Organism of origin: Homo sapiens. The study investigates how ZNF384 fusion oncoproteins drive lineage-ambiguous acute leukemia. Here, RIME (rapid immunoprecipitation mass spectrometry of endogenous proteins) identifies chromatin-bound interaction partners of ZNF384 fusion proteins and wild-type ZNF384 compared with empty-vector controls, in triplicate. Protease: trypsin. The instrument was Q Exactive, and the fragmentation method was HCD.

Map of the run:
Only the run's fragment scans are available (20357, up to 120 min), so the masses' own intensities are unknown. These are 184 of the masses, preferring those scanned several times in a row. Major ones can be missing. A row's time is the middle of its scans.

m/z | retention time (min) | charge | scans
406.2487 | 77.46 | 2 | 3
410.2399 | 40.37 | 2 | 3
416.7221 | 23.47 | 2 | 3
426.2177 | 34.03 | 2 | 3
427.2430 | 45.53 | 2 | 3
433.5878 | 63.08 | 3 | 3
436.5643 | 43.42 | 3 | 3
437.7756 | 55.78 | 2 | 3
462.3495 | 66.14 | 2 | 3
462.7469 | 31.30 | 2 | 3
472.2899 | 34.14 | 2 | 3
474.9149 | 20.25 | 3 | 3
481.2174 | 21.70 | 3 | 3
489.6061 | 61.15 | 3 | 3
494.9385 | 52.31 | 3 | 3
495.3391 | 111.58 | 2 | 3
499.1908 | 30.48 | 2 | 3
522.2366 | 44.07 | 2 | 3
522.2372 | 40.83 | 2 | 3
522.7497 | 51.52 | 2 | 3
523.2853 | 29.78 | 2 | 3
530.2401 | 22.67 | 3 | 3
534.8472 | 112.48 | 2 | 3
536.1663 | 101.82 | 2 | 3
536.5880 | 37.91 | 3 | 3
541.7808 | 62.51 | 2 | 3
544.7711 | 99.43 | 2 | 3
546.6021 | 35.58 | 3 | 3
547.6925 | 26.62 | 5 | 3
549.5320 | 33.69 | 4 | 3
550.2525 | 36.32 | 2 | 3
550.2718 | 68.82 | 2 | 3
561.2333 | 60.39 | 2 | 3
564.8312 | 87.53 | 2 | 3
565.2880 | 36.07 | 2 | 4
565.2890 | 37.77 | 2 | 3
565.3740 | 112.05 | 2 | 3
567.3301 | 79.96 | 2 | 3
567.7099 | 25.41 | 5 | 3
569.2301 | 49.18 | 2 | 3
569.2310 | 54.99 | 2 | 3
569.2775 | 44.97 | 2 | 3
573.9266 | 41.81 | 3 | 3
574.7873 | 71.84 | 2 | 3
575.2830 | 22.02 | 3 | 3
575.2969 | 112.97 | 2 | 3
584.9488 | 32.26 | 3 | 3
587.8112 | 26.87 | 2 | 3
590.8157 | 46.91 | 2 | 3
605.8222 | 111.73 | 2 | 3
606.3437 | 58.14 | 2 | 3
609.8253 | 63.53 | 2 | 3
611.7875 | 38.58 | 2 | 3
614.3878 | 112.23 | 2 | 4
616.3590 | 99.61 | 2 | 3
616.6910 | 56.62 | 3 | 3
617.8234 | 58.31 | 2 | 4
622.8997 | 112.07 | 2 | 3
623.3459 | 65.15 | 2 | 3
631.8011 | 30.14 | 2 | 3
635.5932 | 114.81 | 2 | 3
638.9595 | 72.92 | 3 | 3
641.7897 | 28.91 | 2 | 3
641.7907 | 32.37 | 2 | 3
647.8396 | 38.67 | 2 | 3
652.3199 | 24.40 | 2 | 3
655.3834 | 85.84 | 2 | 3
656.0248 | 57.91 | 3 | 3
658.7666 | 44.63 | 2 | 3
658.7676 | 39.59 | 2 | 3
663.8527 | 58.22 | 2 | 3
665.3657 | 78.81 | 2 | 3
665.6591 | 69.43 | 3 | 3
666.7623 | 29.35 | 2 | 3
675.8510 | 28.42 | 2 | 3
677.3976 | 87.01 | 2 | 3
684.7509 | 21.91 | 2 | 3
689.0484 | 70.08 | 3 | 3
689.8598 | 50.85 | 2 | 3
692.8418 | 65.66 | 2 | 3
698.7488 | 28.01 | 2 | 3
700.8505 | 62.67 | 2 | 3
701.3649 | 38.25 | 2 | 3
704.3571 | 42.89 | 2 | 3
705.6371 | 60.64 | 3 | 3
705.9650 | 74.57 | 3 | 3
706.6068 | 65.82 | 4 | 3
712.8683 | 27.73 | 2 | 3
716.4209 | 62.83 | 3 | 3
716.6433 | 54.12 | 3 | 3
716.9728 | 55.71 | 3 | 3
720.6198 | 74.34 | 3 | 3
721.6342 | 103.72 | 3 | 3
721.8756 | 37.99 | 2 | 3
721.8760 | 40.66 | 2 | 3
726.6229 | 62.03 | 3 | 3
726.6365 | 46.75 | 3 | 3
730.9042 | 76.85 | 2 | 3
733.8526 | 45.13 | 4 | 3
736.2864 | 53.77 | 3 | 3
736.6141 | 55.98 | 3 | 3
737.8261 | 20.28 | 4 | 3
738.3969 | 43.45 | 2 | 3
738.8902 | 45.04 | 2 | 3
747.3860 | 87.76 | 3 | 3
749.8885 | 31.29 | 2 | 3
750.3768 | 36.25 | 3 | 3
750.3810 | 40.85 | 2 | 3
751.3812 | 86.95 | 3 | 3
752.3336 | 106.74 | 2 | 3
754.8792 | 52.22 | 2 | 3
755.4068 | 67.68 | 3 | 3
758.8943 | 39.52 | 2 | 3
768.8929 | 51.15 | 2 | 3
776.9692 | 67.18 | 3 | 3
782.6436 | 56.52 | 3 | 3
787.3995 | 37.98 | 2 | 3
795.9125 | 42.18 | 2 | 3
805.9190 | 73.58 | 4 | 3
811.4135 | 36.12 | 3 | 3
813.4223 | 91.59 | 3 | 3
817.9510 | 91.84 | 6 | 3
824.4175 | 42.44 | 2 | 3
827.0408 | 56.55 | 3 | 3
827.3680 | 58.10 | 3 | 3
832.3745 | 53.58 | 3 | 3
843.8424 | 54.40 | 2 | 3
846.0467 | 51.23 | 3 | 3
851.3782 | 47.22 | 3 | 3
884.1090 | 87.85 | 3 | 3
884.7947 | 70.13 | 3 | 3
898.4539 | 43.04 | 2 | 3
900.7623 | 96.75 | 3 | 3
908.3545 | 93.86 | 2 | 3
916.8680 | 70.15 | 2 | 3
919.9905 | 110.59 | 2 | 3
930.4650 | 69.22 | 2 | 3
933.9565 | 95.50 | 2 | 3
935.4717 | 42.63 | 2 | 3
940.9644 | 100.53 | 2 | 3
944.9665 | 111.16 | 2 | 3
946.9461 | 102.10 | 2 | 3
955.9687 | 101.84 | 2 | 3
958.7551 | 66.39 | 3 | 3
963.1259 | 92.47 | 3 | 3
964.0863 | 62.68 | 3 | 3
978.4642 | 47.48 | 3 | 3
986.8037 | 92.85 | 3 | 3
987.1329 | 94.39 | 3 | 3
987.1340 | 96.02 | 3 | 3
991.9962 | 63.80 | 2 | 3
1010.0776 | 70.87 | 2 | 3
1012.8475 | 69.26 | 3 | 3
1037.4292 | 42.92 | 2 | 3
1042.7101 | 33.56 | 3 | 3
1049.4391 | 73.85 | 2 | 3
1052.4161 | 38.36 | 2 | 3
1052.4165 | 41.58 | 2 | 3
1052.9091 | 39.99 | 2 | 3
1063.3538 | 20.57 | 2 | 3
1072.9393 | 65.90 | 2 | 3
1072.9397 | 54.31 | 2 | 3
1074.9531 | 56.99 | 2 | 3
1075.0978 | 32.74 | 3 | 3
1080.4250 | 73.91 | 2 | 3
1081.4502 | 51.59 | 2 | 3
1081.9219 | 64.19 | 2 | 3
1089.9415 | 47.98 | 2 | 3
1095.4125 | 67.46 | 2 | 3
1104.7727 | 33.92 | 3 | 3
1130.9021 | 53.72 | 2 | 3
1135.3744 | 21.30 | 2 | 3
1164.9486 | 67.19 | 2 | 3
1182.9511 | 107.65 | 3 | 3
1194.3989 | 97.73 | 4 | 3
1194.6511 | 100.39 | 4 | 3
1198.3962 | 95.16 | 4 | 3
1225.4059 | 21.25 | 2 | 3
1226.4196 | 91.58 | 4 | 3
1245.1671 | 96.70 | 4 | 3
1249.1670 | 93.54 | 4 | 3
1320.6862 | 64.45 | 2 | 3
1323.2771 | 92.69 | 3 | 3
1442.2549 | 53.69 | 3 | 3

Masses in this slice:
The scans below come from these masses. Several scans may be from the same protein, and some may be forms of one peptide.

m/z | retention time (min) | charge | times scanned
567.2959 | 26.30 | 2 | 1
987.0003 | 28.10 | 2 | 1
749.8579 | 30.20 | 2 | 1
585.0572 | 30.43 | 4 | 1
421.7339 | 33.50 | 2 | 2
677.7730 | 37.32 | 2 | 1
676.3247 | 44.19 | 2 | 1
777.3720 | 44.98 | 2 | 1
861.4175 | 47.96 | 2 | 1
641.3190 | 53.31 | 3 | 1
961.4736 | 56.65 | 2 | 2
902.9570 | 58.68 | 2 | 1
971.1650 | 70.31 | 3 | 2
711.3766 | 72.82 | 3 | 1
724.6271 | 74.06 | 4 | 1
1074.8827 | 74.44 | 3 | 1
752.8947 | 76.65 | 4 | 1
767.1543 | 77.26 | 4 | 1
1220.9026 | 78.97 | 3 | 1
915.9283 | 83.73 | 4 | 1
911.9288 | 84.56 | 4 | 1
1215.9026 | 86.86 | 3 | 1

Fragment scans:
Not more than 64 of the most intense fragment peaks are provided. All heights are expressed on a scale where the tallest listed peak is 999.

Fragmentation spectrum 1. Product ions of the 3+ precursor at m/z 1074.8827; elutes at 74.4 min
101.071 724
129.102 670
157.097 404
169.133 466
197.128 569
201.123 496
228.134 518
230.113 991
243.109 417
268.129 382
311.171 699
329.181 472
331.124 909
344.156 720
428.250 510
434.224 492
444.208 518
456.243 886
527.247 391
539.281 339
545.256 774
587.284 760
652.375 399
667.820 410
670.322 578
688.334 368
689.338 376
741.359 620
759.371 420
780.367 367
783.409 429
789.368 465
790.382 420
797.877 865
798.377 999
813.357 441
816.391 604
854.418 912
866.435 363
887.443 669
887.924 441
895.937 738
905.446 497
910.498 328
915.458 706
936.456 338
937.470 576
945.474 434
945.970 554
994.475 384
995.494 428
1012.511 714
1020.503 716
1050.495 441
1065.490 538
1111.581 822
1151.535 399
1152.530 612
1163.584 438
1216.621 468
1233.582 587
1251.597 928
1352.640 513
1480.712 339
Explained peaks: [(434.22, "y5"), (1020.50, "y11"), (1216.62, "y13 +PV"), (331.12, "b3 +SDQ"), (444.21, "b4 +L"), (545.26, "b5 +T"), (1065.49, "b10"), (1152.53, "b11 +S"), (1251.60, "b12 +V"), (1352.64, "b13 +T"), (1480.71, "b14 +Q"), (797.88, "b15²⁺ +N"), (854.42, "b16²⁺ +I"), (905.45, "y10-H2O"), (527.25, "b5-H2O"), (1233.58, "b12-H2O"), (667.82, "b13-H2O²⁺"), (789.37, "b15-NH3²⁺"), (895.94, "b17-H2O²⁺"), (945.47, "b18-H2O²⁺"), (945.97, "b18-NH3²⁺"), (995.49, "b19-NH3²⁺"), (228.13, "int(AGV)"), (230.11, "int(TAG)"), (311.17, "int(VTQ-H2O)"), (329.18, "int(VTQ)"), (344.16, "int(TQN)"), (428.25, "int(NITV)"), (456.24, "int(PSTGL)"), (539.28, "int(PVPSTG)"), (587.28, "int(PSTGLM)"), (101.07, "imm Q"), (798.38, "b15²⁺+i")]
ID: SDQLTPHSQASVTQNITVVPVPSTGLMTAGVS, probability 90%

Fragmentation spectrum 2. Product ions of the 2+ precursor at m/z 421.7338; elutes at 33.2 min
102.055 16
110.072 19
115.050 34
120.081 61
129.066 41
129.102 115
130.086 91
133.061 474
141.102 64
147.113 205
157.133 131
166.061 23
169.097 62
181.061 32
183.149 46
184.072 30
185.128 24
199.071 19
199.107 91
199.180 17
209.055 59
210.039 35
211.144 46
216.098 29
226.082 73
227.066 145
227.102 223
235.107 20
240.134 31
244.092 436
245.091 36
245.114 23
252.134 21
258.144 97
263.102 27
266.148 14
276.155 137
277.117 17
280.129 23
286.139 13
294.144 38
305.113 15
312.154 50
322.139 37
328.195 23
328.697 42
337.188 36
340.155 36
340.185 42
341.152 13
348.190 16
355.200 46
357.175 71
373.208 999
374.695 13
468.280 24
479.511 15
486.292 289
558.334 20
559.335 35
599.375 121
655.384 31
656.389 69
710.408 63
Explained peaks: [(147.11, "y1 +K"), (276.16, "y2 +E"), (373.21, "y3 +P"), (486.29, "y4 +L"), (599.38, "y5 +L"), (244.09, "b2 +DQ"), (357.18, "b3 +L"), (129.10, "y1-H2O"), (130.09, "y1-NH3"), (258.14, "y2-H2O"), (355.20, "y3-H2O"), (468.28, "y4-H2O"), (710.41, "y6-NH3"), (226.08, "b2-H2O"), (227.07, "b2-NH3"), (216.10, "a2"), (183.15, "int(LP-CO)"), (199.11, "int(PE-CO)"), (211.14, "int(LP)"), (227.10, "int(PE)"), (340.19, "int(LPE)"), (102.06, "imm E")]
ID: DQLLPEK, probability 99%

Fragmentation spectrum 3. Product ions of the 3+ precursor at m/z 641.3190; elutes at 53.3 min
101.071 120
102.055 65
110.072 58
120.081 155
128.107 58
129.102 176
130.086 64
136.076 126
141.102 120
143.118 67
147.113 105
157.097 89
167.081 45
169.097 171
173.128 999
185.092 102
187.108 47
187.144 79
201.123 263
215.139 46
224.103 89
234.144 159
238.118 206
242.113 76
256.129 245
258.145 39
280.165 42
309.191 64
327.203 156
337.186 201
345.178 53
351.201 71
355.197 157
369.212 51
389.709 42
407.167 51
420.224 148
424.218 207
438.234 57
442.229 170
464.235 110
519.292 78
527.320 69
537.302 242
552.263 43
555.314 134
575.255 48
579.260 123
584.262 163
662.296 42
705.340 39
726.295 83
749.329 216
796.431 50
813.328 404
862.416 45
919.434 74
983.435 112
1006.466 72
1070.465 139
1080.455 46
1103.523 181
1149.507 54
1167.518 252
Explained peaks: [(147.11, "y1 +K"), (234.14, "y2 +S"), (464.24, "y4 +TE"), (579.26, "y5 +D"), (726.30, "y6 +M(+15.99)"), (813.33, "y7 +S"), (407.17, "y7²⁺"), (983.44, "y9 +GI"), (1070.47, "y10 +S"), (1167.52, "y11 +P"), (584.26, "y11²⁺"), (201.12, "b2 +TV"), (369.21, "b4 +PA"), (555.31, "b6 +SV"), (129.10, "y1-H2O"), (130.09, "y1-NH3"), (345.18, "y3-H2O"), (662.30, "y6-CH4SO"), (749.33, "y7-CH4SO"), (862.42, "y8-CH4SO"), (919.43, "y9-CH4SO"), (1006.47, "y10-CH4SO"), (1103.52, "y11-CH4SO"), (1149.51, "y11-H2O"), (552.26, "y11-CH4SO²⁺"), (575.26, "y11-H2O²⁺"), (280.17, "b3-H2O"), (351.20, "b4-H2O"), (438.23, "b5-H2O"), (537.30, "b6-H2O"), (173.13, "a2"), (527.32, "a6"), (141.10, "int(PA-CO)"), (157.10, "int(PS-CO)"), (167.08, "int(PS-H2O)"), (169.10, "int(PA)"), (185.09, "int(PS)"), (187.11, "int(SV)"), (224.10, "int(PSG-H2O)"), (238.12, "int(PAS-H2O)"), (242.11, "int(PSG)"), (256.13, "int(PAS)"), (258.15, "int(ASV)"), (355.20, "int(VPAS)"), (442.23, "int(PASVS)"), (102.06, "imm E")]
ID: TVPASVSLPSGISM(+15.99)DTESK, probability 99%

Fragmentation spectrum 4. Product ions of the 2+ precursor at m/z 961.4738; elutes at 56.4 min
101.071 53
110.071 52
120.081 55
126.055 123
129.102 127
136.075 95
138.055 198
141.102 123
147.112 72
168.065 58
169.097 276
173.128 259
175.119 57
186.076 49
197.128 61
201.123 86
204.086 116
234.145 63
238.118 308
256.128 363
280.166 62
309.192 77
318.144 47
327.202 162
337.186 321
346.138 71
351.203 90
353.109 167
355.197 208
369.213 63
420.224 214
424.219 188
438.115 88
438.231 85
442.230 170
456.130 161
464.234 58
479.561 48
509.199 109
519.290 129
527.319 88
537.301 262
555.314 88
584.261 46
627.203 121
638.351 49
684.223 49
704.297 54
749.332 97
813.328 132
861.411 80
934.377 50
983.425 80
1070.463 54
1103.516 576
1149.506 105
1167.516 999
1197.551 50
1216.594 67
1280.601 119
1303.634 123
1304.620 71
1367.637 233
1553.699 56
The same neutral mass as scan 3, at another charge, but 3 min later. Recurring here: that scan's y1, y2, y4, y7, y9, y10, y11 and y11²⁺.
Explained peaks: [(147.11, "y1 +K"), (234.15, "y2 +S"), (464.23, "y4 +TE"), (813.33, "y7 +SM(+15.99)D"), (983.43, "y9 +GI"), (1070.46, "y10 +S"), (1167.52, "y11 +P"), (584.26, "y11²⁺"), (1280.60, "y12 +L"), (1367.64, "y13 +S"), (861.41, "y17²⁺"), (201.12, "b2 +TV"), (369.21, "b4 +PA"), (555.31, "b6 +SV"), (129.10, "y1-H2O"), (749.33, "y7-CH4SO"), (1103.52, "y11-CH4SO"), (1149.51, "y11-H2O"), (1303.63, "y13-CH4SO"), (280.17, "b3-H2O"), (351.20, "b4-H2O"), (438.23, "b5-H2O"), (537.30, "b6-H2O"), (173.13, "a2"), (527.32, "a6"), (238.12, "int(PAS-H2O)"), (256.13, "int(PAS)"), (355.20, "int(VPAS)"), (442.23, "int(PASVS)")]
ID: TVPASVSLPSGISM(+15.99)DTESK, probability 99%

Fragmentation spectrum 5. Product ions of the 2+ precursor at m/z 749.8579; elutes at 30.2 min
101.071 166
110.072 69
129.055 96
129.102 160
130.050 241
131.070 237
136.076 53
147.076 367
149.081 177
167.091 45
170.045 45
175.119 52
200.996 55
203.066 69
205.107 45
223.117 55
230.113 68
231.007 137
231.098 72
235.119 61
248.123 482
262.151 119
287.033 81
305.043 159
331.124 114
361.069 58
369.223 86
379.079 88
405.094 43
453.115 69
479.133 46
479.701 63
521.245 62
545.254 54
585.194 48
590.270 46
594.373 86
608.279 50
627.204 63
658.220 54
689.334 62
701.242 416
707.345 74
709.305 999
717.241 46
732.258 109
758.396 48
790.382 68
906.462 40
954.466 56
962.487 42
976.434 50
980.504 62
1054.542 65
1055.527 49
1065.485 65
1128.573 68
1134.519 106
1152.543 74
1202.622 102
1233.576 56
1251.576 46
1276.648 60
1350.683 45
Compared with scan 1, this peptide measures about 1723.93 Da lighter. Recurring here: that scan's b3, b5, b10, b11 and b12.
Explained peaks: [(147.08, "y1 +Q"), (248.12, "y2 +T"), (954.47, "y9"), (1055.53, "y10 +T"), (203.07, "b2 +SD"), (331.12, "b3 +Q"), (545.25, "b5 +LT"), (1065.49, "b10"), (1152.54, "b11 +S"), (1251.58, "b12 +V"), (130.05, "y1-NH3"), (230.11, "y2-H2O"), (231.10, "y2-NH3"), (976.43, "b9-H2O"), (1134.52, "b11-H2O"), (1233.58, "b12-H2O"), (521.25, "int(PHSQA)"), (608.28, "int(PHSQAS)"), (101.07, "imm Q"), (110.07, "imm H")]
ID: SDQLTPHSQASVTQ, probability 99%

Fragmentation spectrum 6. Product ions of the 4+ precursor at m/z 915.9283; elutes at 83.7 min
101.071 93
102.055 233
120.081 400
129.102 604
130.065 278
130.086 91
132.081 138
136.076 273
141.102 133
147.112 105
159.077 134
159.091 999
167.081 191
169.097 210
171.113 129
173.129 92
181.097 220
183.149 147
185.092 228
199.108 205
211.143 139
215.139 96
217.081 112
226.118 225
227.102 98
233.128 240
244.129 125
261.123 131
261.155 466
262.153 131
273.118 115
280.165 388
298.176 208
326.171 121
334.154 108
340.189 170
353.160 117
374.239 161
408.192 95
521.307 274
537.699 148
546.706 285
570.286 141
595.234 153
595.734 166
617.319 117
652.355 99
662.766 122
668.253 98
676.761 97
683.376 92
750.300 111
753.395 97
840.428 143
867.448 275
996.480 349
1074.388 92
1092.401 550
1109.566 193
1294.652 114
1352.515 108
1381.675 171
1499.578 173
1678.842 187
Explained peaks: [(147.11, "y1 +K"), (261.16, "y2 +N"), (374.24, "y3 +I"), (521.31, "y4 +F"), (652.36, "y5 +M"), (753.40, "y6 +T"), (867.45, "y7 +N"), (996.48, "y8 +E"), (1109.57, "y9 +I"), (1294.65, "y11 +GQ"), (1381.68, "y12 +S"), (1678.84, "y15 +PTV"), (1092.40, "b9"), (546.71, "b9²⁺"), (595.23, "b10²⁺ +P"), (1352.52, "b11 +Y"), (676.76, "b11²⁺"), (1499.58, "b12 +F"), (750.30, "b12²⁺"), (129.10, "y1-H2O"), (130.09, "y1-NH3"), (244.13, "y2-NH3"), (1074.39, "b9-H2O"), (537.70, "b9-H2O²⁺"), (668.25, "b11-NH3²⁺"), (167.08, "int(PS-H2O)"), (171.11, "int(PT-CO)"), (181.10, "int(PT-H2O)"), (183.15, "int(IP-CO)"), (185.09, "int(PS)"), (199.11, "int(PT)"), (211.14, "int(IP)"), (217.08, "int(ES)"), (233.13, "int(PY-CO)"), (261.12, "int(PY)"), (273.12, "int(SGQ)"), (280.17, "int(PSI-H2O)"), (298.18, "int(PSI)"), (334.15, "int(FW)"), (408.19, "int(PYF)"), (570.29, "int(PTVSGQ)"), (101.07, "imm Q"), (102.06, "imm E"), (120.08, "imm F"), (136.08, "imm Y"), (159.09, "imm W"), (595.73, "b10²⁺+i")]
ID: M(+15.99)EESHFNSNPYFWPSIPTVSGQIENTMFINK, probability 99%

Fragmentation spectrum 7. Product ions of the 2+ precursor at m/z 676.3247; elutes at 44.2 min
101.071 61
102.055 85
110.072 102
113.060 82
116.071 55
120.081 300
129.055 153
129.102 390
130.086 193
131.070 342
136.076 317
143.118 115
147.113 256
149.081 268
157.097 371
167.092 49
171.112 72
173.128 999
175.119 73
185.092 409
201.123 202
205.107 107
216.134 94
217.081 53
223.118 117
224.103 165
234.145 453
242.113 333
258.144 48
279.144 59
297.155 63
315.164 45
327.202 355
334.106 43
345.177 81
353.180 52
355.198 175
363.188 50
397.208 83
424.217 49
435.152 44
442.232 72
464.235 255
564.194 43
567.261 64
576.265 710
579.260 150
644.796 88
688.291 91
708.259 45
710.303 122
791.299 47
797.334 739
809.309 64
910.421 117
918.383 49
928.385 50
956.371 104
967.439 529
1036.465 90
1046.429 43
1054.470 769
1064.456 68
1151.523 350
Against scan 4, this peptide measures about 570.30 Da lighter. The peaks in common include scan 4's y1, y2 and y4. Shifted by that mass, divided by the ion's charge: scan 4's y12 to 710.30 (y6 here), y13 to 797.33 (y7 here), y17²⁺ to 576.27 (y11²⁺ here).
Explained peaks: [(147.11, "y1 +K"), (234.15, "y2 +S"), (363.19, "y3 +E"), (464.24, "y4 +T"), (579.26, "y5 +D"), (710.30, "y6 +M"), (797.33, "y7 +S"), (910.42, "y8 +I"), (967.44, "y9 +G"), (1054.47, "y10 +S"), (1151.52, "y11 +P"), (576.27, "y11²⁺"), (201.12, "b2 +SL"), (442.23, "b5 +PSG"), (129.10, "y1-H2O"), (130.09, "y1-NH3"), (216.13, "y2-H2O"), (345.18, "y3-H2O"), (1036.47, "y10-H2O"), (567.26, "y11-H2O²⁺"), (424.22, "b5-H2O"), (173.13, "a2"), (143.12, "int(GI-CO)"), (157.10, "int(PS-CO)"), (171.11, "int(GI)"), (185.09, "int(PS)"), (217.08, "int(DT)"), (224.10, "int(PSG-H2O)"), (242.11, "int(PSG)"), (258.14, "int(SGI)"), (334.11, "int(SMD)"), (355.20, "int(LPSG)"), (435.15, "int(SMDT)"), (102.06, "imm E")]
ID: SLPSGISMDTESK, probability 99%

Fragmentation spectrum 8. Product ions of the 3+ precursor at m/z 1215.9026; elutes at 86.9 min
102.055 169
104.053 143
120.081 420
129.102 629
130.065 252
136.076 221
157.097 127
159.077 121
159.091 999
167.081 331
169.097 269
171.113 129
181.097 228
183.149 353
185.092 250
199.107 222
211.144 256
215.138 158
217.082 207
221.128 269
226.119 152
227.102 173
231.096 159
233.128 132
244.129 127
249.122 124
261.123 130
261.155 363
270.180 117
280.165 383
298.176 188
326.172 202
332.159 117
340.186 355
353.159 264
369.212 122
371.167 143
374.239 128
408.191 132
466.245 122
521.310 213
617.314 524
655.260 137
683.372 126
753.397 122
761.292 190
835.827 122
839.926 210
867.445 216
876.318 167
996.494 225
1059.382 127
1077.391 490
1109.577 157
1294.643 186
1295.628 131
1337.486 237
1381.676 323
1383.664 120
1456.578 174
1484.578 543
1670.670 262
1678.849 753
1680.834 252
Against scan 6, the neutral mass is about 15.00 Da lighter. Shared peaks include scan 6's y4, y6, y7, y8, y9, y11, y12 and y15. Shifted by that mass: that scan's b9 to 1077.39, b12 to 1484.58.
Explained peaks: [(261.16, "y2 +NK"), (374.24, "y3 +I"), (521.31, "y4 +F"), (753.40, "y6 +TM"), (867.45, "y7 +N"), (996.49, "y8 +E"), (1109.58, "y9 +I"), (1294.64, "y11 +GQ"), (1381.68, "y12 +S"), (1678.85, "y15 +PTV"), (839.93, "y15²⁺"), (761.29, "b6"), (876.32, "b7 +N(+0.98)"), (1077.39, "b9 +SN"), (1484.58, "b12 +PYF"), (1670.67, "b13 +W"), (835.83, "b13²⁺"), (129.10, "y1-H2O"), (244.13, "y2-NH3"), (1059.38, "b9-H2O"), (1456.58, "a12"), (157.10, "int(PS-CO)"), (167.08, "int(PS-H2O)"), (171.11, "int(PT-CO)"), (181.10, "int(PT-H2O)"), (183.15, "int(IP-CO)"), (185.09, "int(PS)"), (199.11, "int(PT)"), (211.14, "int(IP)"), (217.08, "int(ES)"), (233.13, "int(PY-CO)"), (261.12, "int(PY)"), (280.17, "int(PSI-H2O)"), (298.18, "int(PSI)"), (408.19, "int(PYF)"), (102.06, "imm E"), (104.05, "imm M"), (120.08, "imm F"), (136.08, "imm Y"), (159.09, "imm W")]
ID: MEESHFN(+0.98)SNPYFWPSIPTVSGQIENTMFINK, probability 80%; MEESHFNSN(+0.98)PYFWPSIPTVSGQIENTMFINK, probability 5%
The site of the modification is ambiguous.

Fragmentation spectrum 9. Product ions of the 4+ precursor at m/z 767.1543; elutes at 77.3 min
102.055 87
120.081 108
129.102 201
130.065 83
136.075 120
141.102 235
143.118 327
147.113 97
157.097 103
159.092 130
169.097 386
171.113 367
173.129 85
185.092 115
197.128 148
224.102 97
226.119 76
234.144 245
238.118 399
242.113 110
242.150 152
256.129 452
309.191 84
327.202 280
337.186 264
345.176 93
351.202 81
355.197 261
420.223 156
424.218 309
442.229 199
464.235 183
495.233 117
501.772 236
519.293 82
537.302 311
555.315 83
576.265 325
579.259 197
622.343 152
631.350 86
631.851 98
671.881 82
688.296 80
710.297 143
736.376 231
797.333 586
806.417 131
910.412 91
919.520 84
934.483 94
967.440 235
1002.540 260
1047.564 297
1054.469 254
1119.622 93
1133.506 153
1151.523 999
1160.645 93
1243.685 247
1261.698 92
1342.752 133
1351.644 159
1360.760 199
Compared with scan 7, this peptide measures about 1713.95 Da heavier. Recurring here: that scan's y5, y6, y7, y8, y9, y10, y11 and y11²⁺.
Explained peaks: [(147.11, "y1 +K"), (234.14, "y2 +S"), (464.24, "y4 +TE"), (579.26, "y5 +D"), (710.30, "y6 +M"), (797.33, "y7 +S"), (910.41, "y8 +I"), (967.44, "y9 +G"), (1054.47, "y10 +S"), (1151.52, "y11 +P"), (576.27, "y11²⁺"), (1351.64, "y13 +SL"), (171.11, "b2 +GL"), (242.15, "b3 +A"), (736.38, "b7"), (934.48, "b9 +PT"), (1047.56, "b10 +L"), (1160.65, "b11 +L"), (1261.70, "b12 +T"), (631.35, "b12²⁺"), (1360.76, "b13 +V"), (129.10, "y1-H2O"), (345.18, "y3-H2O"), (1133.51, "y11-H2O"), (1243.69, "b12-H2O"), (622.34, "b12-H2O²⁺"), (1342.75, "b13-H2O"), (671.88, "b13-H2O²⁺"), (143.12, "a2"), (141.10, "int(AP-CO)"), (157.10, "int(PS-CO)"), (169.10, "int(AP)"), (185.09, "int(PS)"), (197.13, "int(VP)"), (224.10, "int(PSG-H2O)"), (238.12, "int(PAS-H2O)"), (242.11, "int(PSG)"), (256.13, "int(PAS)"), (355.20, "int(VPAS)"), (442.23, "int(PASVS)"), (495.23, "int(PPHY)"), (555.32, "int(PASVSL)"), (102.06, "imm E"), (136.08, "imm Y"), (631.85, "b12²⁺+i")]
ID: GLAPPHYPTLLTVPASVSLPSGISMDTESK, probability 99%

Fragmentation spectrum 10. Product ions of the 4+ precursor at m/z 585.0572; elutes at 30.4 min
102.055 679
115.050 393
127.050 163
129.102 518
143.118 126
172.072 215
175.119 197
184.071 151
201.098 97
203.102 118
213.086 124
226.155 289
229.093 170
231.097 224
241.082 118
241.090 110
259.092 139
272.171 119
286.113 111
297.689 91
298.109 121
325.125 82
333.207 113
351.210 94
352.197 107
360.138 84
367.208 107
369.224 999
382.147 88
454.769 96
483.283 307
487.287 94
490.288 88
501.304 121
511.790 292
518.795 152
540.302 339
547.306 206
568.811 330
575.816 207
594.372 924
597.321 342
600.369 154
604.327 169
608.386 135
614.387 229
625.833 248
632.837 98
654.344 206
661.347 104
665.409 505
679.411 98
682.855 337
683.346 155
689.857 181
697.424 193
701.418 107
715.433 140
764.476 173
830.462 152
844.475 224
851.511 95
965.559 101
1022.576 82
Explained peaks: [(175.12, "y1 +R"), (272.17, "y2 +P"), (369.22, "y3 +P"), (594.37, "y5 +PK"), (297.69, "y5²⁺"), (665.41, "y6 +A"), (333.21, "y6²⁺"), (764.48, "y7 +V"), (851.51, "y8 +S"), (454.77, "y9²⁺ +G"), (965.56, "y10 +G"), (483.28, "y10²⁺"), (1022.58, "y11 +G"), (511.79, "y11²⁺"), (540.30, "y12²⁺ +G"), (568.81, "y13²⁺ +G"), (597.32, "y14²⁺ +G"), (625.83, "y15²⁺ +G"), (654.34, "y16²⁺ +G"), (682.86, "y17²⁺ +G"), (501.30, "b5"), (614.39, "b6 +L"), (715.43, "b7 +T"), (844.48, "b8 +E"), (352.20, "y3-NH3"), (697.42, "b7-H2O"), (115.05, "int(GG)"), (172.07, "int(GGG)"), (203.10, "int(TE-CO)"), (213.09, "int(TE-H2O)"), (226.16, "int(PK)"), (229.09, "int(GGGG)"), (231.10, "int(TE)"), (241.08, "int(EE-H2O)"), (259.09, "int(EE)"), (360.14, "int(TEE)"), (102.06, "imm E")]
ID: K(+14.02)VASTLTEEGGGGGGGGGSVAPKPPR, probability 40%; KVASTLTEE(+14.02)GGGGGGGGGSVAPKPPR, probability 15%; KVASTLTE(+14.02)EGGGGGGGGGSVAPKPPR, probability 15%
The site of the modification is ambiguous.

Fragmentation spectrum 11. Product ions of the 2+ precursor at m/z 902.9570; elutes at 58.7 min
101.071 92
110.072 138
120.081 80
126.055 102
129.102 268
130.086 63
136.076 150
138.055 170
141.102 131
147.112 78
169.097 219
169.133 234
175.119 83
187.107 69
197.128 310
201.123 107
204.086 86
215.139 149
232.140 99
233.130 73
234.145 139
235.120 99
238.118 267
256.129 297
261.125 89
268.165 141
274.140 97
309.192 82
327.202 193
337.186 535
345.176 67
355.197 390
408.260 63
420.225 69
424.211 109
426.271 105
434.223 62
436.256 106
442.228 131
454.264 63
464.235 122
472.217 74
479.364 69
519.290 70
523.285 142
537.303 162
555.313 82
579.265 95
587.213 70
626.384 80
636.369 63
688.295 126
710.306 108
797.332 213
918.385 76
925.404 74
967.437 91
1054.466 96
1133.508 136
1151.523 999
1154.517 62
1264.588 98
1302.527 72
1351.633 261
Compared with scan 7, the neutral mass is about 453.26 Da heavier. Recurring here: that scan's y2, y4, y5, y6, y7, y9, y10 and y11.
Explained peaks: [(147.11, "y1 +K"), (234.15, "y2 +S"), (464.24, "y4 +TE"), (579.27, "y5 +D"), (710.31, "y6 +M"), (797.33, "y7 +S"), (967.44, "y9 +GI"), (1054.47, "y10 +S"), (1151.52, "y11 +P"), (1351.63, "y13 +SL"), (197.13, "b2 +VP"), (268.17, "b3 +A"), (355.20, "b4 +S"), (454.26, "b5 +V"), (129.10, "y1-H2O"), (130.09, "y1-NH3"), (345.18, "y3-H2O"), (1133.51, "y11-H2O"), (337.19, "b4-H2O"), (436.26, "b5-H2O"), (523.29, "b6-H2O"), (636.37, "b7-H2O"), (169.13, "a2"), (327.20, "a4"), (426.27, "a5"), (141.10, "int(PA-CO)"), (169.10, "int(PA)"), (187.11, "int(SV)"), (201.12, "int(SL)"), (238.12, "int(PAS-H2O)"), (256.13, "int(PAS)"), (274.14, "int(SVS)"), (442.23, "int(PASVS)"), (555.31, "int(PASVSL)")]
ID: VPASVSLPSGISMDTESK, probability 99%

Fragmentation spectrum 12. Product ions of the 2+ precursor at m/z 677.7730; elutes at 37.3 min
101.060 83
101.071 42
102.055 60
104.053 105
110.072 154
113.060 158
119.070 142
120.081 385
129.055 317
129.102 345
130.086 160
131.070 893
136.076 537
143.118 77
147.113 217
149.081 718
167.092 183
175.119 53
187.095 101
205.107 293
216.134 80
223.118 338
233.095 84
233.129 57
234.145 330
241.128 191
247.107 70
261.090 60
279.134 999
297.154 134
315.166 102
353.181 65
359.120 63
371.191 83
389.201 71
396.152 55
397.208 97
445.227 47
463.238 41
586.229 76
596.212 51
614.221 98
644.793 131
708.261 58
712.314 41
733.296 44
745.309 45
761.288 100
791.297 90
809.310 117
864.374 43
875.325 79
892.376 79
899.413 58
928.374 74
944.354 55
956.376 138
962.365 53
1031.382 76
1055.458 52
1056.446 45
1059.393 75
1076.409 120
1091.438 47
Explained peaks: [(279.13, "y2 +PY"), (261.09, "b2 +ME"), (614.22, "b5 +ESH"), (761.29, "b6 +F"), (875.33, "b7 +N"), (962.37, "b8 +S"), (1076.41, "b9 +N"), (596.21, "b5-H2O"), (944.35, "b8-H2O"), (233.10, "a2"), (586.23, "a5"), (733.30, "a6"), (102.06, "imm E"), (104.05, "imm M"), (110.07, "imm H"), (120.08, "imm F"), (136.08, "imm Y")]
ID: MEESHFNSNPY, probability 99%

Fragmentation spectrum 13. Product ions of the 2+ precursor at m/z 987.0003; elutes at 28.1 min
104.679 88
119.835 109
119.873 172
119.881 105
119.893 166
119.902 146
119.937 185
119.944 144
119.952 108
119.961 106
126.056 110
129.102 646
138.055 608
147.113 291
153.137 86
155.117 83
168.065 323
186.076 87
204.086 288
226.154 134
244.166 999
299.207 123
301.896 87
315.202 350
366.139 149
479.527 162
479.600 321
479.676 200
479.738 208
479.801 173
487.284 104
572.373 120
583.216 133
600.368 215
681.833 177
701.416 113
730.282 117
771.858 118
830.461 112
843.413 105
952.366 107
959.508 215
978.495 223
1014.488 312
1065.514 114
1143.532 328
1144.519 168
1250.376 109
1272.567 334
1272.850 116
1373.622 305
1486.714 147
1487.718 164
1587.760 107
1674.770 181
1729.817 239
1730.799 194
Explained peaks: [(147.11, "y1 +K"), (244.17, "y2 +P"), (315.20, "y3 +A"), (1014.49, "y14"), (1143.53, "y15 +E"), (1272.57, "y16 +E"), (1373.62, "y17 +T"), (1486.71, "y18 +L"), (1587.76, "y19 +T"), (1674.77, "y20 +S"), (299.21, "b3 +KVA"), (487.28, "b5 +ST"), (600.37, "b6 +L"), (701.42, "b7 +T"), (830.46, "b8 +E"), (959.51, "b9 +E"), (1729.82, "b21"), (129.10, "y1-H2O"), (226.15, "y2-H2O"), (771.86, "b19-NH3²⁺"), (572.37, "a6"), (978.50, "precursor-NH3²⁺"), (1487.72, "y18+i")]
ID: KVASTLTEEGGGGGGGGGSVAPK, probability 90%

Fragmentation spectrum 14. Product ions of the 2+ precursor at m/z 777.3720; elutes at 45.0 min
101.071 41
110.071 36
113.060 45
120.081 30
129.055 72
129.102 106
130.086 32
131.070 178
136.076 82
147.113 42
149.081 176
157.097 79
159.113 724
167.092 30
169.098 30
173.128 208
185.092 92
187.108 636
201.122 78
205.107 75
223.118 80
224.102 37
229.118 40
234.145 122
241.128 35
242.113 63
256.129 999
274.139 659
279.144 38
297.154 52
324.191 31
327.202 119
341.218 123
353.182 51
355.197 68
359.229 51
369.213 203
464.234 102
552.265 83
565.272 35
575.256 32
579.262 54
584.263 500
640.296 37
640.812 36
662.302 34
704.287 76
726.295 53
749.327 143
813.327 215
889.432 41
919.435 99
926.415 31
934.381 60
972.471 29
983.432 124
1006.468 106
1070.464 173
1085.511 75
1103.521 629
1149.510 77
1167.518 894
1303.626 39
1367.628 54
Compared with scan 4, this peptide measures about 368.20 Da lighter. The peaks in common include that scan's y2, y4, y7, y9, y10, y11, y11²⁺ and y13. Shifted by that mass: scan 4's b6 to 187.11 (b2 here).
Explained peaks: [(147.11, "y1 +K"), (234.15, "y2 +S"), (464.23, "y4 +TE"), (579.26, "y5 +D"), (726.30, "y6 +M(+15.99)"), (813.33, "y7 +S"), (926.42, "y8 +I"), (983.43, "y9 +G"), (1070.46, "y10 +S"), (1167.52, "y11 +P"), (584.26, "y11²⁺"), (640.81, "y12²⁺ +L"), (1367.63, "y13 +S"), (187.11, "b2 +SV"), (274.14, "b3 +S"), (129.10, "y1-H2O"), (130.09, "y1-NH3"), (662.30, "y6-CH4SO"), (749.33, "y7-CH4SO"), (919.44, "y9-CH4SO"), (1006.47, "y10-CH4SO"), (1103.52, "y11-CH4SO"), (1149.51, "y11-H2O"), (552.27, "y11-CH4SO²⁺"), (575.26, "y11-H2O²⁺"), (169.10, "b2-H2O"), (256.13, "b3-H2O"), (369.21, "b4-H2O"), (159.11, "a2"), (157.10, "int(PS-CO)"), (173.13, "int(SL-CO)"), (185.09, "int(PS)"), (201.12, "int(SL)"), (224.10, "int(PSG-H2O)"), (242.11, "int(PSG)"), (355.20, "int(LPSG)")]
ID: SVSLPSGISM(+15.99)DTESK, probability 99%

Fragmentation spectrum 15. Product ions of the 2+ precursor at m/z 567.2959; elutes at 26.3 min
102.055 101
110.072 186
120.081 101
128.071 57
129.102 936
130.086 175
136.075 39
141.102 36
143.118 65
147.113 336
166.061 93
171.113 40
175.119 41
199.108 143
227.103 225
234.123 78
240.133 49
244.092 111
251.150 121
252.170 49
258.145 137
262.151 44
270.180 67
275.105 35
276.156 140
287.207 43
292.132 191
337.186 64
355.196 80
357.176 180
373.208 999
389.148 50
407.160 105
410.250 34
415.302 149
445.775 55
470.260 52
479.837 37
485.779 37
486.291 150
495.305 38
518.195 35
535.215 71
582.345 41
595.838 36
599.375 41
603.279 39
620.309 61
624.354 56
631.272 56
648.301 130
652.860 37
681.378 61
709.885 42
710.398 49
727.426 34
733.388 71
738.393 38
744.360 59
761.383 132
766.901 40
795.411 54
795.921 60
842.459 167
Relative to scan 2, the neutral mass is about 291.12 Da heavier. The peaks in common include scan 2's y1, y2, y3, y4 and y5. Moved by the same mass: that scan's b2 to 535.22 (b4 here), b3 to 648.30 (b5 here).
Explained peaks: [(147.11, "y1 +K"), (276.16, "y2 +E"), (373.21, "y3 +P"), (486.29, "y4 +L"), (599.38, "y5 +L"), (727.43, "y6 +Q"), (842.46, "y7 +D"), (485.78, "y8²⁺ +K"), (292.13, "b2 +M(+31.99)K"), (407.16, "b3 +D"), (535.22, "b4 +Q"), (648.30, "b5 +L"), (761.38, "b6 +L"), (129.10, "y1-H2O"), (130.09, "y1-NH3"), (258.15, "y2-H2O"), (355.20, "y3-H2O"), (582.35, "y5-NH3"), (710.40, "y6-NH3"), (275.11, "b2-NH3"), (389.15, "b3-H2O"), (518.20, "b4-NH3"), (631.27, "b5-NH3"), (744.36, "b6-NH3"), (620.31, "a5"), (733.39, "a6"), (199.11, "int(PE-CO)"), (227.10, "int(PE)"), (244.09, "int(DQ)"), (357.18, "int(DQL)"), (470.26, "int(DQLL)"), (102.06, "imm E")]
ID: M(+31.99)KDQLLPEK, probability 90%

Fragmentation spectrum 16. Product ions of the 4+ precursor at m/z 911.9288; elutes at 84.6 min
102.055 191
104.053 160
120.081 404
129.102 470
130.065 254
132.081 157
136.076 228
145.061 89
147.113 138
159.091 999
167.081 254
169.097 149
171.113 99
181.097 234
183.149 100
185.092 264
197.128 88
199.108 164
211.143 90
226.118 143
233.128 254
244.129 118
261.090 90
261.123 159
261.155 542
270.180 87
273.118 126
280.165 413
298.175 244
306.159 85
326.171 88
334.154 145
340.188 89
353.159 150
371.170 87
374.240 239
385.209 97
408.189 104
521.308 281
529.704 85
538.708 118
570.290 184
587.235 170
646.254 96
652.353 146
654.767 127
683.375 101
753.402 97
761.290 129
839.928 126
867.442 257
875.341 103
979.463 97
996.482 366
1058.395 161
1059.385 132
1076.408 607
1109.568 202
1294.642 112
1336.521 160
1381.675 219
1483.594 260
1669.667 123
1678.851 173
Against scan 6, the neutral mass is about 16.00 Da lighter. Recurring here: scan 6's y5, y6, y7, y8, y9, y11, y12 and y15. Shifted by that mass, divided by the ion's charge: scan 6's b9 to 1076.41, b9²⁺ to 538.71, b10²⁺ to 587.24, b11 to 1336.52, b12 to 1483.59.
Explained peaks: [(147.11, "y1 +K"), (261.16, "y2 +N"), (374.24, "y3 +I"), (521.31, "y4 +F"), (652.35, "y5 +M"), (753.40, "y6 +T"), (867.44, "y7 +N"), (996.48, "y8 +E"), (1109.57, "y9 +I"), (1294.64, "y11 +GQ"), (1381.68, "y12 +S"), (1678.85, "y15 +PTV"), (839.93, "y15²⁺"), (261.09, "b2 +ME"), (761.29, "b6"), (875.34, "b7 +N"), (1076.41, "b9 +SN"), (538.71, "b9²⁺"), (587.24, "b10²⁺ +P"), (1336.52, "b11 +Y"), (1483.59, "b12 +F"), (1669.67, "b13 +W"), (129.10, "y1-H2O"), (244.13, "y2-NH3"), (979.46, "y8-NH3"), (1058.40, "b9-H2O"), (1059.39, "b9-NH3"), (529.70, "b9-H2O²⁺"), (145.06, "int(SG)"), (167.08, "int(PS-H2O)"), (171.11, "int(PT-CO)"), (181.10, "int(PT-H2O)"), (183.15, "int(IP-CO)"), (185.09, "int(PS)"), (199.11, "int(PT)"), (211.14, "int(IP)"), (233.13, "int(PY-CO)"), (261.12, "int(PY)"), (273.12, "int(SGQ)"), (280.17, "int(PSI-H2O)"), (298.18, "int(PSI)"), (306.16, "int(FW-CO)"), (334.15, "int(FW)"), (353.16, "int(WPS-H2O)"), (371.17, "int(WPS)"), (385.21, "int(PTVS)"), (408.19, "int(PYF)"), (570.29, "int(PTVSGQ)"), (102.06, "imm E"), (104.05, "imm M"), (120.08, "imm F"), (136.08, "imm Y"), (159.09, "imm W")]
ID: MEESHFNSNPYFWPSIPTVSGQIENTMFINK, probability 99%

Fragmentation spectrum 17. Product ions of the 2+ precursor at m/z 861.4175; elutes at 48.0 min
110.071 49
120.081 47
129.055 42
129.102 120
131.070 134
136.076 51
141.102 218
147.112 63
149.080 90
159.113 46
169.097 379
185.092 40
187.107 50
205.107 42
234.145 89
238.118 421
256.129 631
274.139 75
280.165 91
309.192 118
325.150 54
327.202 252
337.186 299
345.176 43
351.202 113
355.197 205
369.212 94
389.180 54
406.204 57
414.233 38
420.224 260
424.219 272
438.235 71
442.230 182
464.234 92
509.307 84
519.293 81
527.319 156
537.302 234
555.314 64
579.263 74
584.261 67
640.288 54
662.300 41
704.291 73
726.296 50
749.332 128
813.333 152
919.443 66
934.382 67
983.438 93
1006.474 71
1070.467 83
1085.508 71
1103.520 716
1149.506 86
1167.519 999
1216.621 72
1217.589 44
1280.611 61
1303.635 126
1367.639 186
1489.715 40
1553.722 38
Compared with scan 14, the neutral mass is about 168.09 Da heavier. Recurring here: that scan's y5, y6, y7, y9, y10, y11, y11²⁺ and y13. Shifted by that mass: that scan's b2 to 355.20 (b4 here), b3 to 442.23 (b5 here).
Explained peaks: [(147.11, "y1 +K"), (234.15, "y2 +S"), (464.23, "y4 +TE"), (579.26, "y5 +D"), (726.30, "y6 +M(+15.99)"), (813.33, "y7 +S"), (983.44, "y9 +GI"), (1070.47, "y10 +S"), (1167.52, "y11 +P"), (584.26, "y11²⁺"), (1280.61, "y12 +L"), (1367.64, "y13 +S"), (1553.72, "y15 +SV"), (169.10, "b2 +PA"), (256.13, "b3 +S"), (355.20, "b4 +V"), (442.23, "b5 +S"), (555.31, "b6 +L"), (129.10, "y1-H2O"), (345.18, "y3-H2O"), (662.30, "y6-CH4SO"), (749.33, "y7-CH4SO"), (1006.47, "y10-CH4SO"), (1103.52, "y11-CH4SO"), (1149.51, "y11-H2O"), (1303.64, "y13-CH4SO"), (238.12, "b3-H2O"), (337.19, "b4-H2O"), (424.22, "b5-H2O"), (537.30, "b6-H2O"), (141.10, "a2"), (327.20, "a4"), (414.23, "a5"), (527.32, "a6"), (159.11, "int(SV-CO)"), (185.09, "int(PS)"), (187.11, "int(SV)"), (274.14, "int(SVS)")]
ID: PASVSLPSGISM(+15.99)DTESK, probability 99%

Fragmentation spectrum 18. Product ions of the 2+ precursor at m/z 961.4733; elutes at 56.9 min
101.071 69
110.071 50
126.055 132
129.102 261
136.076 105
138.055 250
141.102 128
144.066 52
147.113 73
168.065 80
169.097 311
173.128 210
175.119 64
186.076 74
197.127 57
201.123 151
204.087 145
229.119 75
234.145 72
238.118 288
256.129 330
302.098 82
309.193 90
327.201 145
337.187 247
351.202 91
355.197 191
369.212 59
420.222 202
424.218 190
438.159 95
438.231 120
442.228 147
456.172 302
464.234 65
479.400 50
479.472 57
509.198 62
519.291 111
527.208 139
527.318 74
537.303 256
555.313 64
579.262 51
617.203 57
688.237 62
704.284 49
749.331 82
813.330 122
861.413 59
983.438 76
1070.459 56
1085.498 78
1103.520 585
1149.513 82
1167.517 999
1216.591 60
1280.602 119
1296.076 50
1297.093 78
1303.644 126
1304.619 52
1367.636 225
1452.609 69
Same precursor as scan 4. The peaks in common include that scan's y4, y7, y9, y10, y11, y12, y13 and y17²⁺.
Explained peaks: [(147.11, "y1 +K"), (234.15, "y2 +S"), (464.23, "y4 +TE"), (579.26, "y5 +D"), (813.33, "y7 +SM(+15.99)"), (983.44, "y9 +GI"), (1070.46, "y10 +S"), (1167.52, "y11 +P"), (1280.60, "y12 +L"), (1367.64, "y13 +S"), (861.41, "y17²⁺"), (201.12, "b2 +TV"), (369.21, "b4 +PA"), (555.31, "b6 +SV"), (129.10, "y1-H2O"), (749.33, "y7-CH4SO"), (1103.52, "y11-CH4SO"), (1149.51, "y11-H2O"), (351.20, "b4-H2O"), (438.23, "b5-H2O"), (537.30, "b6-H2O"), (173.13, "a2"), (527.32, "a6"), (238.12, "int(PAS-H2O)"), (256.13, "int(PAS)"), (355.20, "int(VPAS)"), (442.23, "int(PASVS)")]
ID: TVPASVSLPSGISM(+15.99)DTESK, probability 99%

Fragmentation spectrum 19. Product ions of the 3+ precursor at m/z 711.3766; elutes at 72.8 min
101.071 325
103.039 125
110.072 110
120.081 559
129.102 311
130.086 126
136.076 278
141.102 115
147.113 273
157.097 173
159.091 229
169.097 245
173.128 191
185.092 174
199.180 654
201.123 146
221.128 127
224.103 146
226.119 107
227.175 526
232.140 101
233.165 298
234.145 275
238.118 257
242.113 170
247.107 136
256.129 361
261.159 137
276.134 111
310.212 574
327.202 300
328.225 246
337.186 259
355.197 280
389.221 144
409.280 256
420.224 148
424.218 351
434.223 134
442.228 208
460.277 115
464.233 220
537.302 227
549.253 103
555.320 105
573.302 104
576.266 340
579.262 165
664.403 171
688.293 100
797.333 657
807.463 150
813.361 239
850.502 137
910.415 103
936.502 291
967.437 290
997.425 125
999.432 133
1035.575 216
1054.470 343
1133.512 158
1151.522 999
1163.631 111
Compared with scan 11, the neutral mass is about 327.21 Da heavier. Shared peaks include that scan's y1, y2, y4, y5, y7, y9, y10 and y11.
Explained peaks: [(147.11, "y1 +K"), (234.15, "y2 +S"), (464.23, "y4 +TE"), (579.26, "y5 +D"), (797.33, "y7 +SM"), (910.42, "y8 +I"), (967.44, "y9 +G"), (1054.47, "y10 +S"), (1151.52, "y11 +P"), (576.27, "y11²⁺"), (227.18, "b2 +LL"), (328.23, "b3 +T"), (129.10, "y1-H2O"), (130.09, "y1-NH3"), (1133.51, "y11-H2O"), (310.21, "b3-H2O"), (409.28, "b4-H2O"), (664.40, "b7-H2O"), (850.50, "b9-H2O"), (199.18, "a2"), (141.10, "int(PA-CO)"), (157.10, "int(PS-CO)"), (169.10, "int(PA)"), (173.13, "int(TV-CO)"), (185.09, "int(PS)"), (201.12, "int(TV)"), (224.10, "int(PSG-H2O)"), (238.12, "int(PAS-H2O)"), (242.11, "int(PSG)"), (256.13, "int(PAS)"), (355.20, "int(VPAS)"), (442.23, "int(PASVS)")]
ID: LLTVPASVSLPSGISMDTESK, probability 99%

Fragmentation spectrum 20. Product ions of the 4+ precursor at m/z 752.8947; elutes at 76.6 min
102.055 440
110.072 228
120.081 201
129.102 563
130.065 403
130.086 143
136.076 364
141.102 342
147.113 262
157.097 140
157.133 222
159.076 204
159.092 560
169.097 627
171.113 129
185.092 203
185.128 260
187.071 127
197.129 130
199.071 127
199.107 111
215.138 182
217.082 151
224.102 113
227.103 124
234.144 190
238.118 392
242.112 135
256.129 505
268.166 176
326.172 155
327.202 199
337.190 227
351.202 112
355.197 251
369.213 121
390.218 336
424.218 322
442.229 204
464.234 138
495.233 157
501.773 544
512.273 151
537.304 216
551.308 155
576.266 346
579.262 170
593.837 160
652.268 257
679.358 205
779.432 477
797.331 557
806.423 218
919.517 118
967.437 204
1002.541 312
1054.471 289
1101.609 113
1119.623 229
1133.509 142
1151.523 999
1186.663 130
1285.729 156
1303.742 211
Relative to scan 9, this peptide measures about 57.04 Da lighter. Shared peaks include that scan's y2, y4, y5, y7, y9, y10, y11 and y11²⁺. Moved by the same mass: that scan's b13 to 1303.74 (b12 here).
Explained peaks: [(147.11, "y1 +K"), (234.14, "y2 +S"), (464.23, "y4 +TE"), (579.26, "y5 +D"), (797.33, "y7 +SM"), (967.44, "y9 +GI"), (1054.47, "y10 +S"), (1151.52, "y11 +P"), (576.27, "y11²⁺"), (185.13, "b2 +LA"), (679.36, "b6"), (1303.74, "b12"), (129.10, "y1-H2O"), (130.09, "y1-NH3"), (1133.51, "y11-H2O"), (1186.66, "b11-H2O"), (593.84, "b11-H2O²⁺"), (1285.73, "b12-H2O"), (157.13, "a2"), (224.10, "int(PSG-H2O)"), (238.12, "int(PAS-H2O)"), (242.11, "int(PSG)"), (256.13, "int(PAS)"), (268.17, "int(VPA)"), (355.20, "int(VPAS)"), (369.21, "int(TVPA)"), (442.23, "int(PASVS)"), (495.23, "int(PPHY)"), (102.06, "imm E"), (110.07, "imm H"), (136.08, "imm Y")]
ID: LAPPHYPTLLTVPASVSLPSGISMDTESK, probability 90%

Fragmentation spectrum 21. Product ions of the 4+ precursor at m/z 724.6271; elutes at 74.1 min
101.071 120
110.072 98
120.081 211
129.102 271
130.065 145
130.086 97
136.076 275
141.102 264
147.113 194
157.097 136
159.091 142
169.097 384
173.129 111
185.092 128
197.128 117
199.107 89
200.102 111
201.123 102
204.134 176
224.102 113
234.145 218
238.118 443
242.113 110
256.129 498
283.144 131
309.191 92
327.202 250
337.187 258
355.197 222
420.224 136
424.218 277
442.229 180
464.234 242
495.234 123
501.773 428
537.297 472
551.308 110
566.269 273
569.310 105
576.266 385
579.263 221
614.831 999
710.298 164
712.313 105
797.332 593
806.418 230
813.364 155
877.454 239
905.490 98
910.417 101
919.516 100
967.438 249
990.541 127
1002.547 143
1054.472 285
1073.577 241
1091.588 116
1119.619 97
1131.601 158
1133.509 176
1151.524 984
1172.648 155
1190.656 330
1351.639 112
Against scan 20, the neutral mass is about 113.07 Da lighter. Shared peaks include scan 20's y2, y4, y5, y7, y9, y10, y11 and y11²⁺. Shifted by that mass: that scan's b12 to 1190.66 (b11 here).
Explained peaks: [(147.11, "y1 +K"), (234.15, "y2 +S"), (464.23, "y4 +TE"), (579.26, "y5 +D"), (710.30, "y6 +M"), (797.33, "y7 +S"), (910.42, "y8 +I"), (967.44, "y9 +G"), (1054.47, "y10 +S"), (1151.52, "y11 +P"), (576.27, "y11²⁺"), (1351.64, "y13 +SL"), (169.10, "b2 +AP"), (566.27, "b5 +PHY"), (877.45, "b8 +PTL"), (990.54, "b9 +L"), (1091.59, "b10 +T"), (1190.66, "b11 +V"), (129.10, "y1-H2O"), (130.09, "y1-NH3"), (1133.51, "y11-H2O"), (1073.58, "b10-H2O"), (537.30, "b10-H2O²⁺"), (1172.65, "b11-H2O"), (141.10, "a2"), (157.10, "int(PS-CO)"), (173.13, "int(TV-CO)"), (185.09, "int(PS)"), (197.13, "int(VP)"), (199.11, "int(PT)"), (201.12, "int(TV)"), (224.10, "int(PSG-H2O)"), (238.12, "int(PAS-H2O)"), (242.11, "int(PSG)"), (256.13, "int(PAS)"), (355.20, "int(VPAS)"), (442.23, "int(PASVS)"), (495.23, "int(PPHY)"), (110.07, "imm H"), (136.08, "imm Y")]
ID: APPHYPTLLTVPASVSLPSGISMDTESK, probability 99%

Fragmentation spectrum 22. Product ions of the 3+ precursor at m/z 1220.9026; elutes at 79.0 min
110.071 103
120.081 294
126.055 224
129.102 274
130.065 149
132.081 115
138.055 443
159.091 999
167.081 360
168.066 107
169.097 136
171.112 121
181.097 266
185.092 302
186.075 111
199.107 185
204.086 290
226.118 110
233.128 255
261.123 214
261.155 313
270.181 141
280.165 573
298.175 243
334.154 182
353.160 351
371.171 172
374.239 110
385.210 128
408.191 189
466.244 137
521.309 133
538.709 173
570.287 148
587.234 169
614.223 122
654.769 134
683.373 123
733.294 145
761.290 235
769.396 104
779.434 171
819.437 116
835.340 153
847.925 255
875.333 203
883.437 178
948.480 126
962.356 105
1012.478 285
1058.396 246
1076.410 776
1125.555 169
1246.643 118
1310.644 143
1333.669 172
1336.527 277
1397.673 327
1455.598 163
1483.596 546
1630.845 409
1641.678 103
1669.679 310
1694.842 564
Same neutral mass as scan 6, at another charge, but 5 min earlier. A modification may sit on another residue here, which would move the fragments between the two sites. Recurring here: that scan's y2, y3 and y4.
Explained peaks: [(261.16, "y2 +NK"), (374.24, "y3 +I"), (521.31, "y4 +F"), (769.40, "y6 +TM(+15.99)"), (883.44, "y7 +N"), (1012.48, "y8 +E"), (1125.56, "y9 +I"), (1310.64, "y11 +GQ"), (1397.67, "y12 +S"), (1694.84, "y15 +PTV"), (847.93, "y15²⁺"), (614.22, "b5"), (761.29, "b6 +F"), (875.33, "b7 +N"), (1076.41, "b9 +SN"), (538.71, "b9²⁺"), (587.23, "b10²⁺ +P"), (1336.53, "b11 +Y"), (1483.60, "b12 +F"), (1669.68, "b13 +W"), (835.34, "b13²⁺"), (129.10, "y1-H2O"), (819.44, "y7-CH4SO"), (948.48, "y8-CH4SO"), (1246.64, "y11-CH4SO"), (1333.67, "y12-CH4SO"), (1630.85, "y15-CH4SO"), (1058.40, "b9-H2O"), (733.29, "b12-H2O²⁺"), (1455.60, "a12"), (1641.68, "a13"), (167.08, "int(PS-H2O)"), (171.11, "int(PT-CO)"), (181.10, "int(PT-H2O)"), (185.09, "int(PS)"), (199.11, "int(PT)"), (233.13, "int(PY-CO)"), (261.12, "int(PY)"), (280.17, "int(PSI-H2O)"), (298.18, "int(PSI)"), (334.15, "int(FW)"), (353.16, "int(WPS-H2O)"), (371.17, "int(WPS)"), (385.21, "int(PTVS)"), (408.19, "int(PYF)"), (570.29, "int(PTVSGQ)"), (110.07, "imm H"), (120.08, "imm F"), (159.09, "imm W")]
ID: MEESHFNSNPYFWPSIPTVSGQIENTM(+15.99)FINK, probability 99%

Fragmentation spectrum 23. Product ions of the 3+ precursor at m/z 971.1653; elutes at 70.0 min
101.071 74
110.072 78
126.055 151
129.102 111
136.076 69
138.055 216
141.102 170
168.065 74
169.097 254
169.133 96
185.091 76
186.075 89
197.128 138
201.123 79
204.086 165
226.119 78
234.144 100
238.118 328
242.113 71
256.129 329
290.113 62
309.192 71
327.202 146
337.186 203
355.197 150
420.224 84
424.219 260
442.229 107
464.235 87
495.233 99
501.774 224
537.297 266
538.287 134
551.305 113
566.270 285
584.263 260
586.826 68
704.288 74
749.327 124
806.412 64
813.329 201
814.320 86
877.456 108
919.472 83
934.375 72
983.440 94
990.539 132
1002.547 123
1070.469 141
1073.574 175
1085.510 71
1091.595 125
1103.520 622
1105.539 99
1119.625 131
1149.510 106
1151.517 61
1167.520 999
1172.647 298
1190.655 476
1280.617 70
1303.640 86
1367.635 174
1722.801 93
Against scan 21, the neutral mass is about 15.99 Da heavier. The peaks in common include scan 21's b2, b5, b8, b9, b10, b11, y2 and y4. Shifted by that mass, divided by the ion's charge: scan 21's y7 to 813.33, y9 to 983.44, y10 to 1070.47, y11 to 1167.52, y11²⁺ to 584.26.
Explained peaks: [(234.14, "y2 +SK"), (464.24, "y4 +TE"), (813.33, "y7 +SM(+15.99)D"), (983.44, "y9 +GI"), (1070.47, "y10 +S"), (1167.52, "y11 +P"), (584.26, "y11²⁺"), (1367.64, "y13 +SL"), (169.10, "b2 +AP"), (566.27, "b5 +PHY"), (877.46, "b8 +PTL"), (990.54, "b9 +L"), (1091.60, "b10 +T"), (1190.66, "b11 +V"), (129.10, "y1-H2O"), (749.33, "y7-CH4SO"), (1103.52, "y11-CH4SO"), (1149.51, "y11-H2O"), (1303.64, "y13-CH4SO"), (1073.57, "b10-H2O"), (537.30, "b10-H2O²⁺"), (1172.65, "b11-H2O"), (586.83, "b11-H2O²⁺"), (141.10, "a2"), (169.13, "int(VP-CO)"), (185.09, "int(PS)"), (197.13, "int(VP)"), (201.12, "int(TV)"), (238.12, "int(PAS-H2O)"), (242.11, "int(PSG)"), (256.13, "int(PAS)"), (355.20, "int(VPAS)"), (442.23, "int(PASVS)"), (495.23, "int(PPHY)"), (110.07, "imm H"), (136.08, "imm Y")]
ID: APPHYPTLLTVPASVSLPSGISM(+15.99)DTESK, probability 99%

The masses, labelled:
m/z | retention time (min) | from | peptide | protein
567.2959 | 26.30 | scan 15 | M(+31.99)KDQLLPEK | ZNF384
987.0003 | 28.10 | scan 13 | KVASTLTEEGGGGGGGGGSVAPK | ZNF384
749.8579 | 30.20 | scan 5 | SDQLTPHSQASVTQ | ZNF384
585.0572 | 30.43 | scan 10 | K(+14.02)VASTLTEEGGGGGGGGGSVAPKPPR (only a guess) | ZNF384, if the peptide is right
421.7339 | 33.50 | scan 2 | DQLLPEK | ZNF384
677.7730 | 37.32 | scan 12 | MEESHFNSNPY | ZNF384
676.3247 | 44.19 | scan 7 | SLPSGISMDTESK | ZNF384
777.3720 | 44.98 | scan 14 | SVSLPSGISM(+15.99)DTESK | ZNF384
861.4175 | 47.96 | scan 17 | PASVSLPSGISM(+15.99)DTESK | ZNF384
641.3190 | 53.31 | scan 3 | TVPASVSLPSGISM(+15.99)DTESK | ZNF384
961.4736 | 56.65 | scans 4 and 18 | TVPASVSLPSGISM(+15.99)DTESK | ZNF384
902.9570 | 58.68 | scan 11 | VPASVSLPSGISMDTESK | ZNF384
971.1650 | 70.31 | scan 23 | APPHYPTLLTVPASVSLPSGISM(+15.99)DTESK | ZNF384
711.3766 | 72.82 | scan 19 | LLTVPASVSLPSGISMDTESK | ZNF384
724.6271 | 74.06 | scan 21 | APPHYPTLLTVPASVSLPSGISMDTESK | ZNF384
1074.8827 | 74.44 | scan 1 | SDQLTPHSQASVTQNITVVPVPSTGLMTAGVS | ZNF384
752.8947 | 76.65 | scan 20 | LAPPHYPTLLTVPASVSLPSGISMDTESK | ZNF384
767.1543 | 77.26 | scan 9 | GLAPPHYPTLLTVPASVSLPSGISMDTESK | ZNF384
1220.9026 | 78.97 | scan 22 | MEESHFNSNPYFWPSIPTVSGQIENTM(+15.99)FINK | ZNF384
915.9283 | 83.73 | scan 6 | M(+15.99)EESHFNSNPYFWPSIPTVSGQIENTMFINK | ZNF384
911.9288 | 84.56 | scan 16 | MEESHFNSNPYFWPSIPTVSGQIENTMFINK | ZNF384
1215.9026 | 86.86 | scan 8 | MEESHFN(+0.98)SNPYFWPSIPTVSGQIENTMFINK (site uncertain) | ZNF384

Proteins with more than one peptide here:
- Scans 1, 2, 3, 4, 5, 6, 7, 8, 9, 11, 12, 13, 14, 15, 16, 17, 18, 19, 20, 21, 22 and 23: 16 peptides of Zinc finger protein 384 (ZNF384, Q8TF68). These scans cover residues 1-40, 43-104 and 167-189 of its 577 residues. Scan 10 may belong here too.